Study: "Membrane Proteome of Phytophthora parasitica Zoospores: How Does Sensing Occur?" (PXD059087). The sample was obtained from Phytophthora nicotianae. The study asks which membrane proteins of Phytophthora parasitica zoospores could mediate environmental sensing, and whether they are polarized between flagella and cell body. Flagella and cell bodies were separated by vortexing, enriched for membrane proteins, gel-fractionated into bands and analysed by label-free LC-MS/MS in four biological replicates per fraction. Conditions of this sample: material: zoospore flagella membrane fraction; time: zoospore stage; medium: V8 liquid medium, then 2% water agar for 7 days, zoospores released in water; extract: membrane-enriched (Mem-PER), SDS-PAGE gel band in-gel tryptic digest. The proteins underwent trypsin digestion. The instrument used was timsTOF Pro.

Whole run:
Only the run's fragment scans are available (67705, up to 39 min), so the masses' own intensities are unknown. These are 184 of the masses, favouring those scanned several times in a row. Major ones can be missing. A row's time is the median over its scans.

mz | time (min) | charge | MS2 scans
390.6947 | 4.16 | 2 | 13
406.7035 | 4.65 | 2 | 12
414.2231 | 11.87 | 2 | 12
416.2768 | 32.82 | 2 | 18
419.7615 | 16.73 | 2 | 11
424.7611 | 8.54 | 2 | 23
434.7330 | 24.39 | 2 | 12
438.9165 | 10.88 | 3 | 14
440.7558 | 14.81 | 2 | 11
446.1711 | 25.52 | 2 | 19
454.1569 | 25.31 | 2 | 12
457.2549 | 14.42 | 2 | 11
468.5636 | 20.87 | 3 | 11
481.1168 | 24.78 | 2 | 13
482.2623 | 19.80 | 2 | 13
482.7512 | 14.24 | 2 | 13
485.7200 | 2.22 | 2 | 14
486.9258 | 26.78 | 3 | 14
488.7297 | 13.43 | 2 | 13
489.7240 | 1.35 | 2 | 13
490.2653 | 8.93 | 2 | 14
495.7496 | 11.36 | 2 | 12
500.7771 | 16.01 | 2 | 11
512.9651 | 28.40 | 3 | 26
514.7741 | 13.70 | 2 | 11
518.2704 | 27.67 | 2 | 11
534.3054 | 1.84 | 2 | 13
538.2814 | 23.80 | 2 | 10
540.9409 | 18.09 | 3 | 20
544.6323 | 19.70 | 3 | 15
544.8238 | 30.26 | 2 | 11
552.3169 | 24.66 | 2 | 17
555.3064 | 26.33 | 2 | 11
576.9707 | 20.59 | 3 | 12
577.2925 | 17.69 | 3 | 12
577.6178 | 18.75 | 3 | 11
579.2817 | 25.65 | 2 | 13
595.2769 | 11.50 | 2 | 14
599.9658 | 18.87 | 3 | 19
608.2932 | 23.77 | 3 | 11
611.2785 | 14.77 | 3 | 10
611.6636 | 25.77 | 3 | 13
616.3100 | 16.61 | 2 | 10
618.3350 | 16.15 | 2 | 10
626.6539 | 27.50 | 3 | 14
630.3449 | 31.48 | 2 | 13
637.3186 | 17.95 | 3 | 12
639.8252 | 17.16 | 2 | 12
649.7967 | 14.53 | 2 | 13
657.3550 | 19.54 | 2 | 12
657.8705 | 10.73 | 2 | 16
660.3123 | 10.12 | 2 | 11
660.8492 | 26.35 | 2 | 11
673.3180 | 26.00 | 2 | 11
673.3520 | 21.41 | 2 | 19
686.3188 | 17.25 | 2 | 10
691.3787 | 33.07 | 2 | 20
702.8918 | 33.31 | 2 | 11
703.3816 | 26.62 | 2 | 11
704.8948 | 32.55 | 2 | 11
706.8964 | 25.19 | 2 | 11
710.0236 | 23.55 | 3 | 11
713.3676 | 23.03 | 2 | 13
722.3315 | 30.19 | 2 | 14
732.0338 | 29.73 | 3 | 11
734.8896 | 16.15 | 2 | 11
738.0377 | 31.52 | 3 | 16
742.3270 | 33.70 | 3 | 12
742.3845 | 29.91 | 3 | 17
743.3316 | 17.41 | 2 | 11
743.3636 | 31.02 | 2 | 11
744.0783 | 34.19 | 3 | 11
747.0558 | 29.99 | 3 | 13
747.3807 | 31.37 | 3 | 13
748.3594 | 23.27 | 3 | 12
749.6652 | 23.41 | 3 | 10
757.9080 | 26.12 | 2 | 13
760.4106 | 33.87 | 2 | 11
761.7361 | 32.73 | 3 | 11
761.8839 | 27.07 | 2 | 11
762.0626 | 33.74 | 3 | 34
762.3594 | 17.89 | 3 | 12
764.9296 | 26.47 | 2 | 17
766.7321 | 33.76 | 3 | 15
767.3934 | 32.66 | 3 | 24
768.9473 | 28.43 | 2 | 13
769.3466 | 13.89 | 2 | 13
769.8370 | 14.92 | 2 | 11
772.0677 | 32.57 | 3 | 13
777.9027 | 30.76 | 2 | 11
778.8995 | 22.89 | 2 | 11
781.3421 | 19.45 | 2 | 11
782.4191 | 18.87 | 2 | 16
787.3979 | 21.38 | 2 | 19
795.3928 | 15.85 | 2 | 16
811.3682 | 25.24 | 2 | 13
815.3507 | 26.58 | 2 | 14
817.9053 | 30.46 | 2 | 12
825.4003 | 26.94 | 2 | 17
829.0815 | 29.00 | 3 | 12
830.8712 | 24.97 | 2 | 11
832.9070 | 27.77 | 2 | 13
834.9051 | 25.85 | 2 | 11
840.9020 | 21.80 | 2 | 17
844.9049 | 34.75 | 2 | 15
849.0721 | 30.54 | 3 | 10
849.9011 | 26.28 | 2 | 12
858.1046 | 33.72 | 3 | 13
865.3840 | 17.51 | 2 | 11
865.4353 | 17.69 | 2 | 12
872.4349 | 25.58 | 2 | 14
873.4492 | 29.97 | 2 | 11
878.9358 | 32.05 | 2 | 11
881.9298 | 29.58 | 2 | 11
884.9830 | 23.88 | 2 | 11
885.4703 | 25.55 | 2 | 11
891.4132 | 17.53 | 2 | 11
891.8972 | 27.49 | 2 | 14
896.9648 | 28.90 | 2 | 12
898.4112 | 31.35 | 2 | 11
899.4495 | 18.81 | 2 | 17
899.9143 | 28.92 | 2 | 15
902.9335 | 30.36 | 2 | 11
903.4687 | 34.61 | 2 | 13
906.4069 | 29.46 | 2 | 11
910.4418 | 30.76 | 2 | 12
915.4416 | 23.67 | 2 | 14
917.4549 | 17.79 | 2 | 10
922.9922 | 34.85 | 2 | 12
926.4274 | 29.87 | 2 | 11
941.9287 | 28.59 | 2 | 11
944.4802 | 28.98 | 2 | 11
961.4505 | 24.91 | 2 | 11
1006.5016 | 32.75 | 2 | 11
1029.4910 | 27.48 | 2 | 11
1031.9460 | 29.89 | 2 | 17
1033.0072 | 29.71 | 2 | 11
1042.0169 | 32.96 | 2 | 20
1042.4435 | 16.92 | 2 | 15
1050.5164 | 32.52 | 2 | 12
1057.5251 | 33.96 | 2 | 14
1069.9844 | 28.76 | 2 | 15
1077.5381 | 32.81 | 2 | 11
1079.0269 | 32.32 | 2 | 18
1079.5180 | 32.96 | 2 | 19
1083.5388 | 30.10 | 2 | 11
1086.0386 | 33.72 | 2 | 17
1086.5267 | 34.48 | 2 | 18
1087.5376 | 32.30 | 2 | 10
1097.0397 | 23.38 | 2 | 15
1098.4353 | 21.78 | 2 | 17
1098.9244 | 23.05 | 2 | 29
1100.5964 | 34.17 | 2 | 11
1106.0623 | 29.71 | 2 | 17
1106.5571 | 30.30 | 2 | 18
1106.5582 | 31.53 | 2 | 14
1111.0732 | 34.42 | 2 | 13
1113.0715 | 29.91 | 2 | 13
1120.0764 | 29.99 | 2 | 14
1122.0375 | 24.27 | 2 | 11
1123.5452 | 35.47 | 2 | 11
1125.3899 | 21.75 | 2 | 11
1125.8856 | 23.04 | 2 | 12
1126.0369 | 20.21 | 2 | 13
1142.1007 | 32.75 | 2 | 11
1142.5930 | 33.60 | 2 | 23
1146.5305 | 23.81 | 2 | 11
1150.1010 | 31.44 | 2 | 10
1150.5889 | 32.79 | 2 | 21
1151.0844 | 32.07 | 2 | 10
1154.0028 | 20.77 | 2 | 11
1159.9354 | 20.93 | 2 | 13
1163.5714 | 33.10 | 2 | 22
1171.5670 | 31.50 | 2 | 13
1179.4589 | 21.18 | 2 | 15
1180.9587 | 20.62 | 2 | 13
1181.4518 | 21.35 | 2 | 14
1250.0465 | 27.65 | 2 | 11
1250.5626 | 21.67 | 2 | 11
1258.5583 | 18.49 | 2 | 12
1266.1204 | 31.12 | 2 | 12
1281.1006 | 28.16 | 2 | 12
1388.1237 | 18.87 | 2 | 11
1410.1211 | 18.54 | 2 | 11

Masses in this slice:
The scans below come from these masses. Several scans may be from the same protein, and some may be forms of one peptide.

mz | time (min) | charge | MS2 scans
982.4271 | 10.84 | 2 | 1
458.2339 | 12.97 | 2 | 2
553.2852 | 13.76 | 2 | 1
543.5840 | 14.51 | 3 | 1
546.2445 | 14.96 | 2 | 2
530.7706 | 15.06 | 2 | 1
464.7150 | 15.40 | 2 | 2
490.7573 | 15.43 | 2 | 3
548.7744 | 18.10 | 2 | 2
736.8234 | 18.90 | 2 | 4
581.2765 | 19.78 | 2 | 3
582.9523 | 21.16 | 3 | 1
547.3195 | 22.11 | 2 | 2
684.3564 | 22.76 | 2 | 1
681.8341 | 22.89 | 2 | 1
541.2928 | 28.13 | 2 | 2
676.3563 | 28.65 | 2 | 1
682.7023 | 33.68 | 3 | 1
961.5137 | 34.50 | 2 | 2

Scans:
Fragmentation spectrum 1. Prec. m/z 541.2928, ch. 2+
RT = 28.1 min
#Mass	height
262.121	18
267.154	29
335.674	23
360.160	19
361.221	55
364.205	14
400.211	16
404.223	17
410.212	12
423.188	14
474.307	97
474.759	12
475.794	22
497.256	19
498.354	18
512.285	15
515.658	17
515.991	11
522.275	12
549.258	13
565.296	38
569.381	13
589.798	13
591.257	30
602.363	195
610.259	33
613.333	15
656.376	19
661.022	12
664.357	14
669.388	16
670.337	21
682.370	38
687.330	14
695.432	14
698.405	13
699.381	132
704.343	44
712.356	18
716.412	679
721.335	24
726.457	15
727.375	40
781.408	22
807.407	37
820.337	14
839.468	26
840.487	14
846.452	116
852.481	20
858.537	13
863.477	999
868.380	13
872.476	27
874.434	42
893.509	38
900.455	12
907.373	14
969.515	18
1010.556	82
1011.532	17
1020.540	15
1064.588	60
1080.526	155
Peak assignments:
| m/z | ion |
|---|---|
| 361.22 | y3 +SVR |
| 474.31 | y4 +L |
| 602.36 | y5 +Q |
| 716.41 | y6 +N |
| 863.48 | y7 +F |
| 1010.56 | y8 +F |
| 698.41 | y6-H2O |
| 699.38 | y6-NH3 |
| 846.45 | y7-NH3 |
| 497.26 | y8-NH3++ |
| 591.26 | b5-NH3 |
| 704.34 | b6-NH3 |
| 262.12 | int(FN) |
Likeliest peptide: AFFNQLSVR
Posterior probability: 99%
Source protein: Ubiquitin-like domain-containing protein (AM587_10008072, W2JEM1)

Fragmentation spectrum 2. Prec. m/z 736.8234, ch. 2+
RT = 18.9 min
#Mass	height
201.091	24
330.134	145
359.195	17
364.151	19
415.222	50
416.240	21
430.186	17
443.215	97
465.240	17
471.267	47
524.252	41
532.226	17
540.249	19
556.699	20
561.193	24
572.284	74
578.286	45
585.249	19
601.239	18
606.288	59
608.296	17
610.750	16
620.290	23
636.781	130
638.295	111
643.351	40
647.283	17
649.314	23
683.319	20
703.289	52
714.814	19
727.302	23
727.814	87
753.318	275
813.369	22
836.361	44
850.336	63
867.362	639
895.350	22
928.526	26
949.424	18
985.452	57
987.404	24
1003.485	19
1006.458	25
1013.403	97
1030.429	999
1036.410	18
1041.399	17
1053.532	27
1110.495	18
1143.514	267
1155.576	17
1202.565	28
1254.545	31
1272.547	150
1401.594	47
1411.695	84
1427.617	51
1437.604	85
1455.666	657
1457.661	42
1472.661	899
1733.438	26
Peak assignments:
| m/z | ion |
|---|---|
| 524.25 | y4 |
| 638.30 | y5 +N |
| 753.32 | y6 +D |
| 867.36 | y7 +N |
| 1030.43 | y8 +Y |
| 1143.51 | y9 +L |
| 1272.55 | y10 +E |
| 636.78 | y10++ |
| 1401.59 | y11 +E |
| 201.09 | b2 +AE |
| 330.13 | b3 +E |
| 443.22 | b4 +L |
| 606.29 | b5 +Y |
| 1036.41 | b9 |
| 620.29 | y5-H2O |
| 850.34 | y7-NH3 |
| 1013.40 | y8-NH3 |
| 1254.55 | y10-H2O |
| 703.29 | b6-NH3 |
| 415.22 | a4 |
| 578.29 | a5 |
| 727.81 | parent-H2O++ |
Likeliest peptide: AEELYNDNSFDR
Posterior probability: 99%
Source protein: Regulator of microtubule dynamics protein 1 (L916_07897, W2J3M3)

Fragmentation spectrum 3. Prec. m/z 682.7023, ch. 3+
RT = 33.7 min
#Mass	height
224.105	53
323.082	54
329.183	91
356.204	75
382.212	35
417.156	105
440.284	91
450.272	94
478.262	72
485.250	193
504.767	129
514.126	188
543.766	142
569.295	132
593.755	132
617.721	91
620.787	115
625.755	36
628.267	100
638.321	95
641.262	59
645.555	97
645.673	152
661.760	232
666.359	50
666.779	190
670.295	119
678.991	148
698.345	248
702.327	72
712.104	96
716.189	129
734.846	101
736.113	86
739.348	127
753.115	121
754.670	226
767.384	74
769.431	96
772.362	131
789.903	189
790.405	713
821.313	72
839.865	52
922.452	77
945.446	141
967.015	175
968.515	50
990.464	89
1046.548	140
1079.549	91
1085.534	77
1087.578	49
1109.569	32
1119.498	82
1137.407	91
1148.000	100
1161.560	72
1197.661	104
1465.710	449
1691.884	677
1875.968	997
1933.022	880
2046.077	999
Peak assignments:
| m/z | ion |
|---|---|
| 1079.55 | y9 |
| 1465.71 | y13 |
| 789.90 | y14++ +L |
| 1691.88 | y15 +L |
| 1875.97 | y17 +PS |
| 1933.02 | y18 +G |
| 967.02 | y18++ |
| 450.27 | b5-H2O |
| 2046.08 | parent |
Likeliest peptide: IGPSLLASDLSC(cam)LKDESLK
Posterior probability: 45%
Source protein: Ribulose-phosphate 3-epimerase (L914_15235, W2G6S6), if the peptide is right

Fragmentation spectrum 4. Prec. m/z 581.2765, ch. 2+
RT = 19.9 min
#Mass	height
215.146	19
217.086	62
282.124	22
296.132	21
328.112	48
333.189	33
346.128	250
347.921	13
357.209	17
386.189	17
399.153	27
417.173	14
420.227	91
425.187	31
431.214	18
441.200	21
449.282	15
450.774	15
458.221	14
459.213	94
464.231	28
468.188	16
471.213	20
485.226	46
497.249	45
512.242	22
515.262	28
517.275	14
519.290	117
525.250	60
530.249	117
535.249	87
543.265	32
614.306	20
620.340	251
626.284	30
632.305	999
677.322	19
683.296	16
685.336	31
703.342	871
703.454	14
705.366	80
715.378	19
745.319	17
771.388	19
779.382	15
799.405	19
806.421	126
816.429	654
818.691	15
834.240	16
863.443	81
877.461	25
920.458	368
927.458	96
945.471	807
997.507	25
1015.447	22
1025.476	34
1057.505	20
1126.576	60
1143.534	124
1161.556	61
Peak assignments:
| m/z | ion |
|---|---|
| 333.19 | y2 +WK |
| 420.23 | y3 +S |
| 535.25 | y4 +D |
| 632.31 | y5 +P |
| 703.34 | y6 +A |
| 816.43 | y7 +L |
| 945.47 | y8 +E |
| 217.09 | b2 +SE |
| 346.13 | b3 +E |
| 459.21 | b4 +L |
| 530.25 | b5 +A |
| 1015.45 | b9 |
| 614.31 | y5-H2O |
| 685.34 | y6-H2O |
| 799.41 | y7-NH3 |
| 927.46 | y8-H2O |
| 464.23 | y8-H2O++ |
| 1057.51 | y9-NH3 |
| 328.11 | b3-H2O |
| 441.20 | b4-H2O |
| 512.24 | b5-H2O |
| 431.21 | a4 |
| 1161.56 | parent |
Likeliest peptide: SEELAPDSWK
Posterior probability: 99%
Source protein: Regulator of microtubule dynamics protein 1 (L916_07897, W2J3M3)
Probably mixed in: ELGGWTSGTVR (2+), giving y5 519.29, y6 620.34, y7 806.42, y8 863.44, y9 920.46

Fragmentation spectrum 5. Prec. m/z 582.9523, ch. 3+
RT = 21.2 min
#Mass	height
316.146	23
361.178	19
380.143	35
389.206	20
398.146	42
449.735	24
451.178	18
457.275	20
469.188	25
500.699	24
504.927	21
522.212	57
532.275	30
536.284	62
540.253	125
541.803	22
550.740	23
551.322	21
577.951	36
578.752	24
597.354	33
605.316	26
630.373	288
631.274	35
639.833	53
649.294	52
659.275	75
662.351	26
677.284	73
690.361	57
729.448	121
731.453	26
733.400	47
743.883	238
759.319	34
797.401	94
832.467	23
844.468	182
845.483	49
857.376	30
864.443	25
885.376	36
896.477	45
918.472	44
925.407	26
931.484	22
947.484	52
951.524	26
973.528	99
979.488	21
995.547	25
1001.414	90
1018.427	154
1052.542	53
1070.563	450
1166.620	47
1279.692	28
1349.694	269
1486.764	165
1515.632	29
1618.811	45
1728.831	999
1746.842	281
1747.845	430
Peak assignments:
| m/z | ion |
|---|---|
| 630.37 | y5 |
| 729.45 | y6 +V |
| 844.47 | y7 +D |
| 1070.56 | y9 +PE |
| 639.83 | y11++ +AH |
| 1349.69 | y12 +A |
| 1486.76 | y13 +H |
| 743.88 | y13++ |
| 398.15 | b3 +EMH |
| 469.19 | b4 +A |
| 677.28 | b6 +AH |
| 1052.54 | y9-H2O |
| 380.14 | b3-H2O |
| 451.18 | b4-H2O |
| 522.21 | b5-H2O |
| 659.28 | b6-H2O |
| 885.38 | b8-H2O |
| 500.70 | b9-H2O++ |
| 578.75 | b11-H2O++ |
| 1746.84 | parent |
| 1747.85 | parent 13C |
Likeliest peptide: EMHAAHPEDVGVIWR
Posterior probability: 99%
Source protein: Regulator of microtubule dynamics protein 1 (L916_07897, W2J3M3)

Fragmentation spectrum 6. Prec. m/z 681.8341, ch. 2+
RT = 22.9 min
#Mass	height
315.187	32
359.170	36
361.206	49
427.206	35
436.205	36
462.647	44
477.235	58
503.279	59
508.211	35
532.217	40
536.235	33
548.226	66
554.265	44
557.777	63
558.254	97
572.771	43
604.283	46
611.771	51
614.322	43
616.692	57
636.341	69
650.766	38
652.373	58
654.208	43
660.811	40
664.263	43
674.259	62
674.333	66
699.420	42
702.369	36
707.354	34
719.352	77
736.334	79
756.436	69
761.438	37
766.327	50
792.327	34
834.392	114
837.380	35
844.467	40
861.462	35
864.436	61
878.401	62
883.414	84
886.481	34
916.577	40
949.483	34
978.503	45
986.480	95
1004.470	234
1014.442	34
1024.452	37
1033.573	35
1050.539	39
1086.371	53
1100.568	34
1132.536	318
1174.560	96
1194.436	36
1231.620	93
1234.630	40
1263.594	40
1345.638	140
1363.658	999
Peak assignments:
| m/z | ion |
|---|---|
| 477.24 | y5 |
| 719.35 | y7 +EL |
| 834.39 | y8 +D |
| 1004.47 | y10 +GL |
| 1132.54 | y11 +Q |
| 1231.62 | y12 +V |
| 359.17 | b3 +MVQ |
| 986.48 | y10-H2O |
| 557.78 | y11-H2O++ |
| 558.25 | y11-NH3++ |
Likeliest peptide: MVQGLDELGGTDK
Posterior probability: 99%
Source protein: Thioredoxin domain-containing protein 9 (AM587_10009111, A0A0W8DEX5)

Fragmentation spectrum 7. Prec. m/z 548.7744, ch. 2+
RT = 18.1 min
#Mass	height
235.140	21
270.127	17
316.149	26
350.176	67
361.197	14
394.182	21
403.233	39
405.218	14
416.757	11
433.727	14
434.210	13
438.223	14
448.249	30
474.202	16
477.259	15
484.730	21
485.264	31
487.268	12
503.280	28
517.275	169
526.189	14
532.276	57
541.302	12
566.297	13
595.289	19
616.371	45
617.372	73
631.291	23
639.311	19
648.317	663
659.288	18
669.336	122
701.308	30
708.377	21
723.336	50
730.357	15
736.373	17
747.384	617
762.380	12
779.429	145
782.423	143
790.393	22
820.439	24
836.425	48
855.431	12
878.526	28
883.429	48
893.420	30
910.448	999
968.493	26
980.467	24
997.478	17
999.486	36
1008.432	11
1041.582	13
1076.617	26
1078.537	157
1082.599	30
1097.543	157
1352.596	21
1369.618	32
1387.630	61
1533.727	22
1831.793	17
Peak assignments:
| m/z | ion |
|---|---|
| 403.23 | y3 +EVR |
| 517.28 | y4 +N |
| 648.32 | y5 +M |
| 747.38 | y6 +V |
| 910.45 | y7 +Y |
| 350.18 | b3 +SVY |
| 631.29 | y5-NH3 |
| 316.15 | y5-NH3++ |
| 730.36 | y6-NH3 |
| 893.42 | y7-NH3 |
| 394.18 | int(YVM) |
| 474.20 | int(VMNE) |
Likeliest peptide: SVYVMNEVR
Posterior probability: 95%
Source protein: Ubiquitin-like domain-containing protein (AM587_10008072, W2JEM1)

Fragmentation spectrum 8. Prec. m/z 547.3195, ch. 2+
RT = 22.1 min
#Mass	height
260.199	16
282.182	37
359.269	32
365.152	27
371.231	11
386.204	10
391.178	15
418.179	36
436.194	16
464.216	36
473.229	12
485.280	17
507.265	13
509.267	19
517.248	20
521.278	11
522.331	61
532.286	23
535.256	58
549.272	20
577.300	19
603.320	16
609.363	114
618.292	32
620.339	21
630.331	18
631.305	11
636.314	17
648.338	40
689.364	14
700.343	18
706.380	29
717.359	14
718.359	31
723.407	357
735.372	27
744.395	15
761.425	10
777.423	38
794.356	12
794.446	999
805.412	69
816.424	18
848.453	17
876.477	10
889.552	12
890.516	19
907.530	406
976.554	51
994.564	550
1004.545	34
Peak assignments:
| m/z | ion |
|---|---|
| 260.20 | y2 +IK |
| 359.27 | y3 +V |
| 522.33 | y4 +Y |
| 609.36 | y5 +S |
| 723.41 | y6 +N |
| 794.45 | y7 +A |
| 907.53 | y8 +I |
| 994.56 | y9 +S |
| 371.23 | b4 |
| 485.28 | b5 +N |
| 735.37 | b7 +SY |
| 706.38 | y6-NH3 |
| 777.42 | y7-NH3 |
| 976.55 | y9-H2O |
| 282.18 | b3-H2O |
| 717.36 | b7-H2O |
| 816.42 | b8-H2O |
| 386.20 | int(SIAN) |
| 464.22 | int(NSYV) |
Likeliest peptide: VSIANSYVIK
Posterior probability: 99%
Source protein: Regulator of microtubule dynamics protein 1 (L916_07897, W2J3M3)

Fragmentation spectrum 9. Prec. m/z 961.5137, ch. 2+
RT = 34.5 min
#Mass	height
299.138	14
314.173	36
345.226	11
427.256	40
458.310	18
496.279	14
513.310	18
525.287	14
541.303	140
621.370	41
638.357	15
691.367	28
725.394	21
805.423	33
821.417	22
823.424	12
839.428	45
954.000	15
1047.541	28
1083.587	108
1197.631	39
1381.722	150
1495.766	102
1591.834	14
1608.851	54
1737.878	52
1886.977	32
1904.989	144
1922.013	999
Peak assignments:
| m/z | ion |
|---|---|
| 345.23 | y3 +LGR |
| 458.31 | y4 +L |
| 621.37 | y5 +Y |
| 1083.59 | y9 |
| 1197.63 | y10 +N |
| 1381.72 | y12 +PS |
| 691.37 | y12++ |
| 1495.77 | y13 +N |
| 1608.85 | y14 +L |
| 1737.88 | y15 +E |
| 314.17 | b3 +AIE |
| 427.26 | b4 +L |
| 541.30 | b5 +N |
| 638.36 | b6 +P |
| 725.39 | b7 +S |
| 839.43 | b8 +N |
| 1591.83 | y14-NH3 |
| 821.42 | b8-H2O |
| 1922.01 | parent |
| 299.14 | int(NPS) |
Likeliest peptide: AIELNPSNPTTYYLLGR
Posterior probability: 99%
Source protein: Regulator of microtubule dynamics protein 1 (L916_07897, W2J3M3)

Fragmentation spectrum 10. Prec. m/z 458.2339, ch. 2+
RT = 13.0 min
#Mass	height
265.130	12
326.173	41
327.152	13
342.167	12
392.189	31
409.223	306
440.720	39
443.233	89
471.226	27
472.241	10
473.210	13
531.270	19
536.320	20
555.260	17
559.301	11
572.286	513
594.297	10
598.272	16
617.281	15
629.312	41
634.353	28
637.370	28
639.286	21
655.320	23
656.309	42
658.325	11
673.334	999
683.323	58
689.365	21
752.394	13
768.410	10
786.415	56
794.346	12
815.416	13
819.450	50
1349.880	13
Peak assignments:
| m/z | ion |
|---|---|
| 409.22 | y3 +YAR |
| 572.29 | y4 +Y |
| 673.33 | y5 +T |
| 786.42 | y6 +L |
| 392.19 | y3-NH3 |
| 555.26 | y4-NH3 |
| 655.32 | y5-H2O |
| 656.31 | y5-NH3 |
| 768.41 | y6-H2O |
| 326.17 | b3-H2O |
Likeliest peptide: ELTYYAR
Posterior probability: 90%
Source protein: Regulator of microtubule dynamics protein 1 (L916_07897, W2J3M3)

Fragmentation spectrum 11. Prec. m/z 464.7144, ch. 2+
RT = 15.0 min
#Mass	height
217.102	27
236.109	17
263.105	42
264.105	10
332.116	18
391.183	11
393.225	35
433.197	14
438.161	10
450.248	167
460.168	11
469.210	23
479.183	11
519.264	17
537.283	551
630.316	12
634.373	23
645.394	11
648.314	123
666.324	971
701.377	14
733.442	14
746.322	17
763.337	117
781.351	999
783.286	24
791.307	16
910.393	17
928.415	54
Peak assignments:
| m/z | ion |
|---|---|
| 393.23 | y3 +AFR |
| 450.25 | y4 +G |
| 537.28 | y5 +S |
| 666.32 | y6 +E |
| 781.35 | y7 +D |
| 391.18 | y7++ |
| 263.11 | b2 +FD |
| 479.18 | b4 +ES |
| 519.26 | y5-H2O |
| 648.31 | y6-H2O |
| 763.34 | y7-H2O |
Likeliest peptide: FDESGAFR
Posterior probability: 99%
Source protein: Ubiquitin-like domain-containing protein (AM587_10008072, W2JEM1)

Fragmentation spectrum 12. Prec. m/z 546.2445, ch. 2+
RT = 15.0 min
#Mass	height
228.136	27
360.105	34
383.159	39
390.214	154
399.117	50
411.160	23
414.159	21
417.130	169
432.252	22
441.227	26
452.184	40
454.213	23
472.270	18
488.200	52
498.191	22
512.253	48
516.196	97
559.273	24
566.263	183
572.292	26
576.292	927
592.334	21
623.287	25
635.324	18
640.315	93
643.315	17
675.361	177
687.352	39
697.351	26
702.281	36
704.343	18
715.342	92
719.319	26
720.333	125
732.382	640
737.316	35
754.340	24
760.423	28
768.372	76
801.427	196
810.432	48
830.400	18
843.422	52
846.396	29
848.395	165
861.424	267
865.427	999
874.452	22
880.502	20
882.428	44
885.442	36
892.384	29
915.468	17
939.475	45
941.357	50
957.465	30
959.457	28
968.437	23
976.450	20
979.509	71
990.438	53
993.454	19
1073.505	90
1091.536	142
Peak assignments:
| m/z | ion |
|---|---|
| 390.21 | y3 +SQR |
| 576.29 | y4 +W |
| 675.36 | y5 +V |
| 732.38 | y6 +G |
| 861.42 | y7 +E |
| 976.45 | y8 +D |
| 360.11 | b3 +DDE |
| 417.13 | b4 +G |
| 516.20 | b5 +V |
| 702.28 | b6 +W |
| 843.42 | y7-H2O |
| 399.12 | b4-H2O |
| 498.19 | b5-H2O |
| 488.20 | a5 |
Likeliest peptide: DDEGVWSQR
Posterior probability: 99%
Source protein: Ubiquitin-like domain-containing protein (AM587_10008072, W2JEM1)

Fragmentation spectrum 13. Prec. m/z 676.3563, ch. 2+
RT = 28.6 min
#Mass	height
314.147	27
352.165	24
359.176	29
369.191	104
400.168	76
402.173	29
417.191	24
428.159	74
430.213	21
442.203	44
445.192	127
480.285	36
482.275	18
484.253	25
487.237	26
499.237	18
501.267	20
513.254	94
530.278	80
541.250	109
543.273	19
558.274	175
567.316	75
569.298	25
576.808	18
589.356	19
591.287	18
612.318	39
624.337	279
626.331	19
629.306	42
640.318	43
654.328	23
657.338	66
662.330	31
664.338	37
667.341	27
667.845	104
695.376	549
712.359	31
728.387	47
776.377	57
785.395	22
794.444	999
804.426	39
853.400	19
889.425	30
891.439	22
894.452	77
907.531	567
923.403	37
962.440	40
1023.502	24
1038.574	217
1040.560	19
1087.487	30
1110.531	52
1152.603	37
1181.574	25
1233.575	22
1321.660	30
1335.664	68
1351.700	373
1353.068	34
Peak assignments:
| m/z | ion |
|---|---|
| 480.29 | y4 |
| 567.32 | y5 +S |
| 624.34 | y6 +G |
| 695.38 | y7 +A |
| 794.44 | y8 +V |
| 907.53 | y9 +I |
| 1038.57 | y10 +M |
| 1152.60 | y11 +N |
| 576.81 | y11++ |
| 612.32 | y12++ +A |
| 314.15 | b4 |
| 445.19 | b5 +M |
| 558.27 | b6 +I |
| 657.34 | b7 +V |
| 728.39 | b8 +A |
| 785.40 | b9 +G |
| 428.16 | b5-NH3 |
| 541.25 | b6-NH3 |
| 640.32 | b7-NH3 |
| 417.19 | a5 |
| 530.28 | a6 |
| 667.34 | parent-H2O++ |
| 667.85 | parent-NH3++ |
| 359.18 | int(NMI) |
| 430.21 | int(ANMI) |
Likeliest peptide: AGANMIVAGSSVFK
Posterior probability: 99%
Source protein: Ribulose-phosphate 3-epimerase (L914_15235, W2G6S6)

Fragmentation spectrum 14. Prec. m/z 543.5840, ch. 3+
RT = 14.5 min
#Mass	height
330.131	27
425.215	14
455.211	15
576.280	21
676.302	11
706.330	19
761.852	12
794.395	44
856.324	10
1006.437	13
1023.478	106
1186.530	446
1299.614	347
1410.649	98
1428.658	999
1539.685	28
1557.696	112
Relative to scan 2, this peptide measures about 156.10 Da heavier. The peaks in common include scan 2's b3. Moved by the same mass: scan 2's y5 to 794.40 (y6 here), y8 to 1186.53 (y9 here), y9 to 1299.61 (y10 here), y10 to 1428.66 (y11 here), y11 to 1557.70 (y12 here).
Peak assignments:
| m/z | ion |
|---|---|
| 794.40 | y6 |
| 455.21 | y7++ +D |
| 1186.53 | y9 +YN |
| 1299.61 | y10 +L |
| 1428.66 | y11 +E |
| 1557.70 | y12 +E |
| 330.13 | b3 +AEE |
| 1006.44 | y8-NH3 |
| 1410.65 | y11-H2O |
| 1539.69 | y12-H2O |
Likeliest peptide: AEELYNDNSFDRR
Posterior probability: 99%
Source protein: Regulator of microtubule dynamics protein 1 (L916_07897, W2J3M3)

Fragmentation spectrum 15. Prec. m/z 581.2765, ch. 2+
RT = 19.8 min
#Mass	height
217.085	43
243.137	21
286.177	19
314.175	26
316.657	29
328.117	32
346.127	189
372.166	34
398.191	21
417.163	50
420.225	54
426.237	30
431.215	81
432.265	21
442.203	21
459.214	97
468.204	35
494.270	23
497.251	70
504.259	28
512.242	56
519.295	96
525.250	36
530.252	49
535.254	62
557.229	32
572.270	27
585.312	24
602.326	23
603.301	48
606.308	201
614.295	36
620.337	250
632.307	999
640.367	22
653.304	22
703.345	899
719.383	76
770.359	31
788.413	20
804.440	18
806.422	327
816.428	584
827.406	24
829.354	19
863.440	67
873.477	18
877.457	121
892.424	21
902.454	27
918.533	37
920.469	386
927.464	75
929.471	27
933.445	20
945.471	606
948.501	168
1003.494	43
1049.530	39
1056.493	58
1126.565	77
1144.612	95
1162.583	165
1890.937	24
The same precursor as scan 4 and at about the same time. Shared peaks include that scan's b4, b5, y3, y4, y5, y6, y7 and y8.
Peak assignments:
| m/z | ion |
|---|---|
| 420.23 | y3 +SWK |
| 535.25 | y4 +D |
| 632.31 | y5 +P |
| 316.66 | y5++ |
| 703.35 | y6 +A |
| 816.43 | y7 +L |
| 945.47 | y8 +E |
| 217.09 | b2 +SE |
| 346.13 | b3 +E |
| 459.21 | b4 +L |
| 530.25 | b5 +A |
| 829.35 | b8 +PDS |
| 614.30 | y5-H2O |
| 927.46 | y8-H2O |
| 1056.49 | y9-H2O |
| 328.12 | b3-H2O |
| 512.24 | b5-H2O |
| 431.22 | a4 |
| 572.27 | parent-H2O++ |
| 314.18 | int(ELA) |
Likeliest peptide: SEELAPDSWK
Posterior probability: 99%
Source protein: Regulator of microtubule dynamics protein 1 (L916_07897, W2J3M3)
Probably mixed in: ELGGWTSGTVR (2+), giving b2 243.14, y5 519.30, y6 620.34, y7 806.42, y8 863.44, y9 920.47

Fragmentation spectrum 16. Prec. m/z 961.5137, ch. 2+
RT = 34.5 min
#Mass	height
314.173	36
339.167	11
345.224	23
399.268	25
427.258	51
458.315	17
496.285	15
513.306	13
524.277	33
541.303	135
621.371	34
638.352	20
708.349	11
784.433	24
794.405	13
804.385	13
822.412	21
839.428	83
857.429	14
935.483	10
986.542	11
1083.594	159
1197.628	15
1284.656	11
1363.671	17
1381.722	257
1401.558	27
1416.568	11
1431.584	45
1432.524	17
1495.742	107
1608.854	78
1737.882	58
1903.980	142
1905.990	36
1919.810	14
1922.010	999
The same precursor as scan 9 and at about the same time. Recurring here: that scan's y4, y5, y9, y10, y12, y13, y14 and y15.
Peak assignments:
| m/z | ion |
|---|---|
| 345.22 | y3 +LGR |
| 458.32 | y4 +L |
| 621.37 | y5 +Y |
| 784.43 | y6 +Y |
| 986.54 | y8 +TT |
| 1083.59 | y9 +P |
| 1197.63 | y10 +N |
| 1284.66 | y11 +S |
| 1381.72 | y12 +P |
| 1495.74 | y13 +N |
| 1608.85 | y14 +L |
| 1737.88 | y15 +E |
| 314.17 | b3 +AIE |
| 427.26 | b4 +L |
| 541.30 | b5 +N |
| 638.35 | b6 +P |
| 839.43 | b8 +SN |
| 524.28 | b5-NH3 |
| 708.35 | b7-NH3 |
| 822.41 | b8-NH3 |
| 513.31 | a5 |
| 1922.01 | parent |
Likeliest peptide: AIELNPSNPTTYYLLGR
Posterior probability: 99%
Source protein: Regulator of microtubule dynamics protein 1 (L916_07897, W2J3M3)

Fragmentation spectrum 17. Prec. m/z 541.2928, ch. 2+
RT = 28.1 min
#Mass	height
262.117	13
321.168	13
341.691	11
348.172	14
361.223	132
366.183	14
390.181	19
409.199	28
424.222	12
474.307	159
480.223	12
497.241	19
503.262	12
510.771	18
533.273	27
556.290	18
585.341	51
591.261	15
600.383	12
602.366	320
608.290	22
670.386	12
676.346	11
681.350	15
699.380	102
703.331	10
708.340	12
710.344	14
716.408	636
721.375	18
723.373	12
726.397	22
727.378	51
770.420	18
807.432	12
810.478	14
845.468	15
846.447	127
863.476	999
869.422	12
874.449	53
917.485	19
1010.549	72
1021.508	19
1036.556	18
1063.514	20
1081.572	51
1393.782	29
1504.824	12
The same precursor as scan 1 and at about the same time. The peaks in common include that scan's y3, y4, y5, y6, y7 and y8.
Peak assignments:
| m/z | ion |
|---|---|
| 361.22 | y3 +SVR |
| 474.31 | y4 +L |
| 602.37 | y5 +Q |
| 716.41 | y6 +N |
| 863.48 | y7 +F |
| 1010.55 | y8 +F |
| 366.18 | b3 +AFF |
| 480.22 | b4 +N |
| 608.29 | b5 +Q |
| 721.38 | b6 +L |
| 585.34 | y5-NH3 |
| 699.38 | y6-NH3 |
| 845.47 | y7-H2O |
| 846.45 | y7-NH3 |
| 348.17 | b3-H2O |
| 591.26 | b5-NH3 |
| 390.18 | int(FNQ) |
| 503.26 | int(FNQL) |
Likeliest peptide: AFFNQLSVR
Posterior probability: 99%
Source protein: Ubiquitin-like domain-containing protein (AM587_10008072, W2JEM1)

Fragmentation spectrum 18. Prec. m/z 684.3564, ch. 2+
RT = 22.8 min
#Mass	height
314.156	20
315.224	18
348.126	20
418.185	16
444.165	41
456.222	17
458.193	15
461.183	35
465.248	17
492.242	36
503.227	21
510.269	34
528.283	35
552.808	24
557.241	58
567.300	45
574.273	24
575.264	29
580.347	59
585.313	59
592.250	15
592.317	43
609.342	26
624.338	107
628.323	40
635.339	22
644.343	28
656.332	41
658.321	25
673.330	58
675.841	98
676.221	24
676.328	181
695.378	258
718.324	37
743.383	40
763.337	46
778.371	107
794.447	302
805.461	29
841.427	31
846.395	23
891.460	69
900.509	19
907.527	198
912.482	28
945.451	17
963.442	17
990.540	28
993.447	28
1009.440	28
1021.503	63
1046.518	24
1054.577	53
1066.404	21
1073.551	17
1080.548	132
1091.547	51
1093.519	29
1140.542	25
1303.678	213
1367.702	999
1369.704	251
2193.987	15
Relative to scan 13, the neutral mass is about 16.00 Da heavier. The peaks in common include that scan's y6, y7, y8 and y9. Shifted by that mass: that scan's b5 to 461.18, b6 to 574.27, b7 to 673.33, y10 to 1054.58.
Peak assignments:
| m/z | ion |
|---|---|
| 624.34 | y6 |
| 695.38 | y7 +A |
| 794.45 | y8 +V |
| 907.53 | y9 +I |
| 1054.58 | y10 +M(ox) |
| 461.18 | b5 |
| 574.27 | b6 +I |
| 673.33 | b7 +V |
| 444.17 | b5-NH3 |
| 510.27 | b6-CH4SO |
| 557.24 | b6-NH3 |
| 609.34 | b7-CH4SO |
| 675.84 | parent-NH3++ |
| 1367.70 | parent |
Likeliest peptide: AGANM(ox)IVAGSSVFK
Posterior probability: 90%
Source protein: Ribulose-phosphate 3-epimerase (L914_15235, W2G6S6)

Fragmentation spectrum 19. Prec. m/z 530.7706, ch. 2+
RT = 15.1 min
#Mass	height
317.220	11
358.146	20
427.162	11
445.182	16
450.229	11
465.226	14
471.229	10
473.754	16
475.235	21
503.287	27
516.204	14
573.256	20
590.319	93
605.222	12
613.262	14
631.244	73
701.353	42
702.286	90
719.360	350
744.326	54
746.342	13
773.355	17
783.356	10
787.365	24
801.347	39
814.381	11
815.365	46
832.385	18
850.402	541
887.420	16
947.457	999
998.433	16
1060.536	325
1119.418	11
Peak assignments:
| m/z | ion |
|---|---|
| 317.22 | y3 +AVK |
| 503.29 | y5 +AD |
| 590.32 | y6 +S |
| 719.36 | y7 +E |
| 850.40 | y8 +M |
| 947.46 | y9 +P |
| 471.23 | b4 |
| 744.33 | b7 +SAD |
| 815.37 | b8 +A |
| 701.35 | y7-H2O |
| 832.39 | y8-H2O |
| 465.23 | y9-H2O++ |
| 787.37 | a8 |
| 1060.54 | parent |
| 358.15 | int(PME) |
| 631.24 | int(PMESAD) |
Likeliest peptide: LPMESADAVK
Posterior probability: 99%
Source protein: Regulator of microtubule dynamics protein 1 (L916_07897, W2J3M3)

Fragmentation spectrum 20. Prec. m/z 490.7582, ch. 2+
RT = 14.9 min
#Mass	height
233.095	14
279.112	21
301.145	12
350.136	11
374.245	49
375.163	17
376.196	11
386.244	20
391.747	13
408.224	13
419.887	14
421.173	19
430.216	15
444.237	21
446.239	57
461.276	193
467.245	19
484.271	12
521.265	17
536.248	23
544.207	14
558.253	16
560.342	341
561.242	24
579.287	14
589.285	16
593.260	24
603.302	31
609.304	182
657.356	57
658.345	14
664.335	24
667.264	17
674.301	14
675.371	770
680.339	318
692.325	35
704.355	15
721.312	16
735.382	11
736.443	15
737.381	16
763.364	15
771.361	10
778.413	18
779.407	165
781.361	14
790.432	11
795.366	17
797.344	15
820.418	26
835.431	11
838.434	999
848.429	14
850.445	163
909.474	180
Peak assignments:
| m/z | ion |
|---|---|
| 374.25 | y3 +NLK |
| 461.28 | y4 +S |
| 560.34 | y5 +V |
| 675.37 | y6 +D |
| 838.43 | y7 +Y |
| 909.47 | y8 +A |
| 421.17 | b4 |
| 721.31 | b7 +VSN |
| 657.36 | y6-H2O |
| 658.35 | y6-NH3 |
| 820.42 | y7-H2O |
| 446.24 | y8-H2O++ |
| 350.14 | int(AYD) |
Likeliest peptide: AAYDVSNLK
Posterior probability: 99%
Source protein: Regulator of microtubule dynamics protein 1 (L916_07897, W2J3M3)
Probably mixed in: MAVAYGVDR (2+), giving y5 609.30, y6 680.34, y7 779.41, y8 850.45

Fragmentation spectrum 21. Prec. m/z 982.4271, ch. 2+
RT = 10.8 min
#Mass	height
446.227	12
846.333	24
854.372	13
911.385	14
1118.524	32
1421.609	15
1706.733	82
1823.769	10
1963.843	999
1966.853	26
Peak assignments: none made
Likeliest peptide: no reliable match

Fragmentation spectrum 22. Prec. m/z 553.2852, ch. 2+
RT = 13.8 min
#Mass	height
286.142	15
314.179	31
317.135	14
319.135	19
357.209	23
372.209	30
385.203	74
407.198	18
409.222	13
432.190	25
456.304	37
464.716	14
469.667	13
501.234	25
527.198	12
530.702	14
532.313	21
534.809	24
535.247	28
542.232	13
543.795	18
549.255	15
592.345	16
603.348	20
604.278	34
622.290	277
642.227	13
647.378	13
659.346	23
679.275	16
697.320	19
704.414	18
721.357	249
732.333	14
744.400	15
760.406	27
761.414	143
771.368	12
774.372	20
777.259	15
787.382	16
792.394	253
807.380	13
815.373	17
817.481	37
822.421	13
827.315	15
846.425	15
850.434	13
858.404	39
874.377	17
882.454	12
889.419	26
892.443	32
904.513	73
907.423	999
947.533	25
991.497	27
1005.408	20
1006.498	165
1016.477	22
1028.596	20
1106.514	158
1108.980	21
Peak assignments:
| m/z | ion |
|---|---|
| 407.20 | y3 +MEK |
| 622.29 | y6 +SGA |
| 721.36 | y7 +V |
| 792.39 | y8 +A |
| 907.42 | y9 +D |
| 1006.50 | y10 +V |
| 604.28 | y6-H2O |
| 889.42 | y9-H2O |
| 286.14 | int(VDA) |
Likeliest peptide: VVDAVSGAMEK
Posterior probability: 99%
Source protein: Ubiquitin-like domain-containing protein (AM587_10008072, W2JEM1)

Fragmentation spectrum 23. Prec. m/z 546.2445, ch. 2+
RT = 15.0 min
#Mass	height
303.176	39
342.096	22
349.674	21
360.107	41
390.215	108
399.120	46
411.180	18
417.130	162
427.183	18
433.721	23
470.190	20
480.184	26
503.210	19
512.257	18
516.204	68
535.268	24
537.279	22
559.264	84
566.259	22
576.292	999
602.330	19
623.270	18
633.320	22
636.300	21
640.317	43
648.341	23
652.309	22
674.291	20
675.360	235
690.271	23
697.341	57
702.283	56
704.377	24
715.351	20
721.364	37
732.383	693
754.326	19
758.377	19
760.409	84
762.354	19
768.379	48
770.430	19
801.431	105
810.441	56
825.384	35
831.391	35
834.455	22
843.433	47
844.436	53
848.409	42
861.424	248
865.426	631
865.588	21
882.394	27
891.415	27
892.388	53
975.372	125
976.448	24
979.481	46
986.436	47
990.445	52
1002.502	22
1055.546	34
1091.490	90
The same precursor as scan 12 and at about the same time. Shared peaks include that scan's b5, b6, y3, y4, y5, y6, y7 and y8.
Peak assignments:
| m/z | ion |
|---|---|
| 303.18 | y2 +QR |
| 390.22 | y3 +S |
| 576.29 | y4 +W |
| 675.36 | y5 +V |
| 732.38 | y6 +G |
| 861.42 | y7 +E |
| 976.45 | y8 +D |
| 360.11 | b3 +DDE |
| 417.13 | b4 +G |
| 516.20 | b5 +V |
| 702.28 | b6 +W |
| 559.26 | y4-NH3 |
| 715.35 | y6-NH3 |
| 342.10 | b3-H2O |
| 399.12 | b4-H2O |
Likeliest peptide: DDEGVWSQR
Posterior probability: 99%
Source protein: Ubiquitin-like domain-containing protein (AM587_10008072, W2JEM1)

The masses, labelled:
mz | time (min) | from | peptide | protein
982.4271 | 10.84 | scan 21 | no label | -
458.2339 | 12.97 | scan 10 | ELTYYAR | Regulator of microtubule dynamics protein 1 (W2J3M3)
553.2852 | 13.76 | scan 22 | VVDAVSGAMEK | Ubiquitin-like domain-containing protein (W2JEM1)
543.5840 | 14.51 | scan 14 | AEELYNDNSFDRR | Regulator of microtubule dynamics protein 1 (W2J3M3)
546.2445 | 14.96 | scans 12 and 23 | DDEGVWSQR | Ubiquitin-like domain-containing protein (W2JEM1)
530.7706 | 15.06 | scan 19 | LPMESADAVK | Regulator of microtubule dynamics protein 1 (W2J3M3)
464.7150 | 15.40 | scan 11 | FDESGAFR | Ubiquitin-like domain-containing protein (W2JEM1)
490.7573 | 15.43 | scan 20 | AAYDVSNLK | Regulator of microtubule dynamics protein 1 (W2J3M3)
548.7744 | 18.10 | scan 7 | SVYVMNEVR | Ubiquitin-like domain-containing protein (W2JEM1)
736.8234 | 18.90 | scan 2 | AEELYNDNSFDR | Regulator of microtubule dynamics protein 1 (W2J3M3)
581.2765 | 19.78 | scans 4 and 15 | SEELAPDSWK | Regulator of microtubule dynamics protein 1 (W2J3M3)
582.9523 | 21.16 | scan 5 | EMHAAHPEDVGVIWR | Regulator of microtubule dynamics protein 1 (W2J3M3)
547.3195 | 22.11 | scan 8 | VSIANSYVIK | Regulator of microtubule dynamics protein 1 (W2J3M3)
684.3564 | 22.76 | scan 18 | AGANM(ox)IVAGSSVFK | Ribulose-phosphate 3-epimerase (W2G6S6)
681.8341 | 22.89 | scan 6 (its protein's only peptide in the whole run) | MVQGLDELGGTDK | Thioredoxin domain-containing protein 9 (A0A0W8DEX5) (rests on one peptide)
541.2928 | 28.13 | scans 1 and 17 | AFFNQLSVR | Ubiquitin-like domain-containing protein (W2JEM1)
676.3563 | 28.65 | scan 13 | AGANMIVAGSSVFK | Ribulose-phosphate 3-epimerase (W2G6S6)
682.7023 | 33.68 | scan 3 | IGPSLLASDLSC(cam)LKDESLK (only a guess) | Ribulose-phosphate 3-epimerase (W2G6S6), if the peptide is right
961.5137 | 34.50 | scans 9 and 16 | AIELNPSNPTTYYLLGR | Regulator of microtubule dynamics protein 1 (W2J3M3)

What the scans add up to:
- Scans 1, 7, 11, 12, 17, 22 and 23: 5 peptides of Ubiquitin-like domain-containing protein (AM587_10008072, W2JEM1). These scans cover residues 160-168, 209-217 and 299-326 of its 331 residues.
- Scans 2, 4, 5, 8, 9, 10, 14, 15, 16, 19 and 20: 9 peptides of Regulator of microtubule dynamics protein 1 (L916_07897, W2J3M3). These scans cover residues 62-84, 92-106, 110-118, 127-133, 168-177, 183-199 and 237-246 of its 296 residues.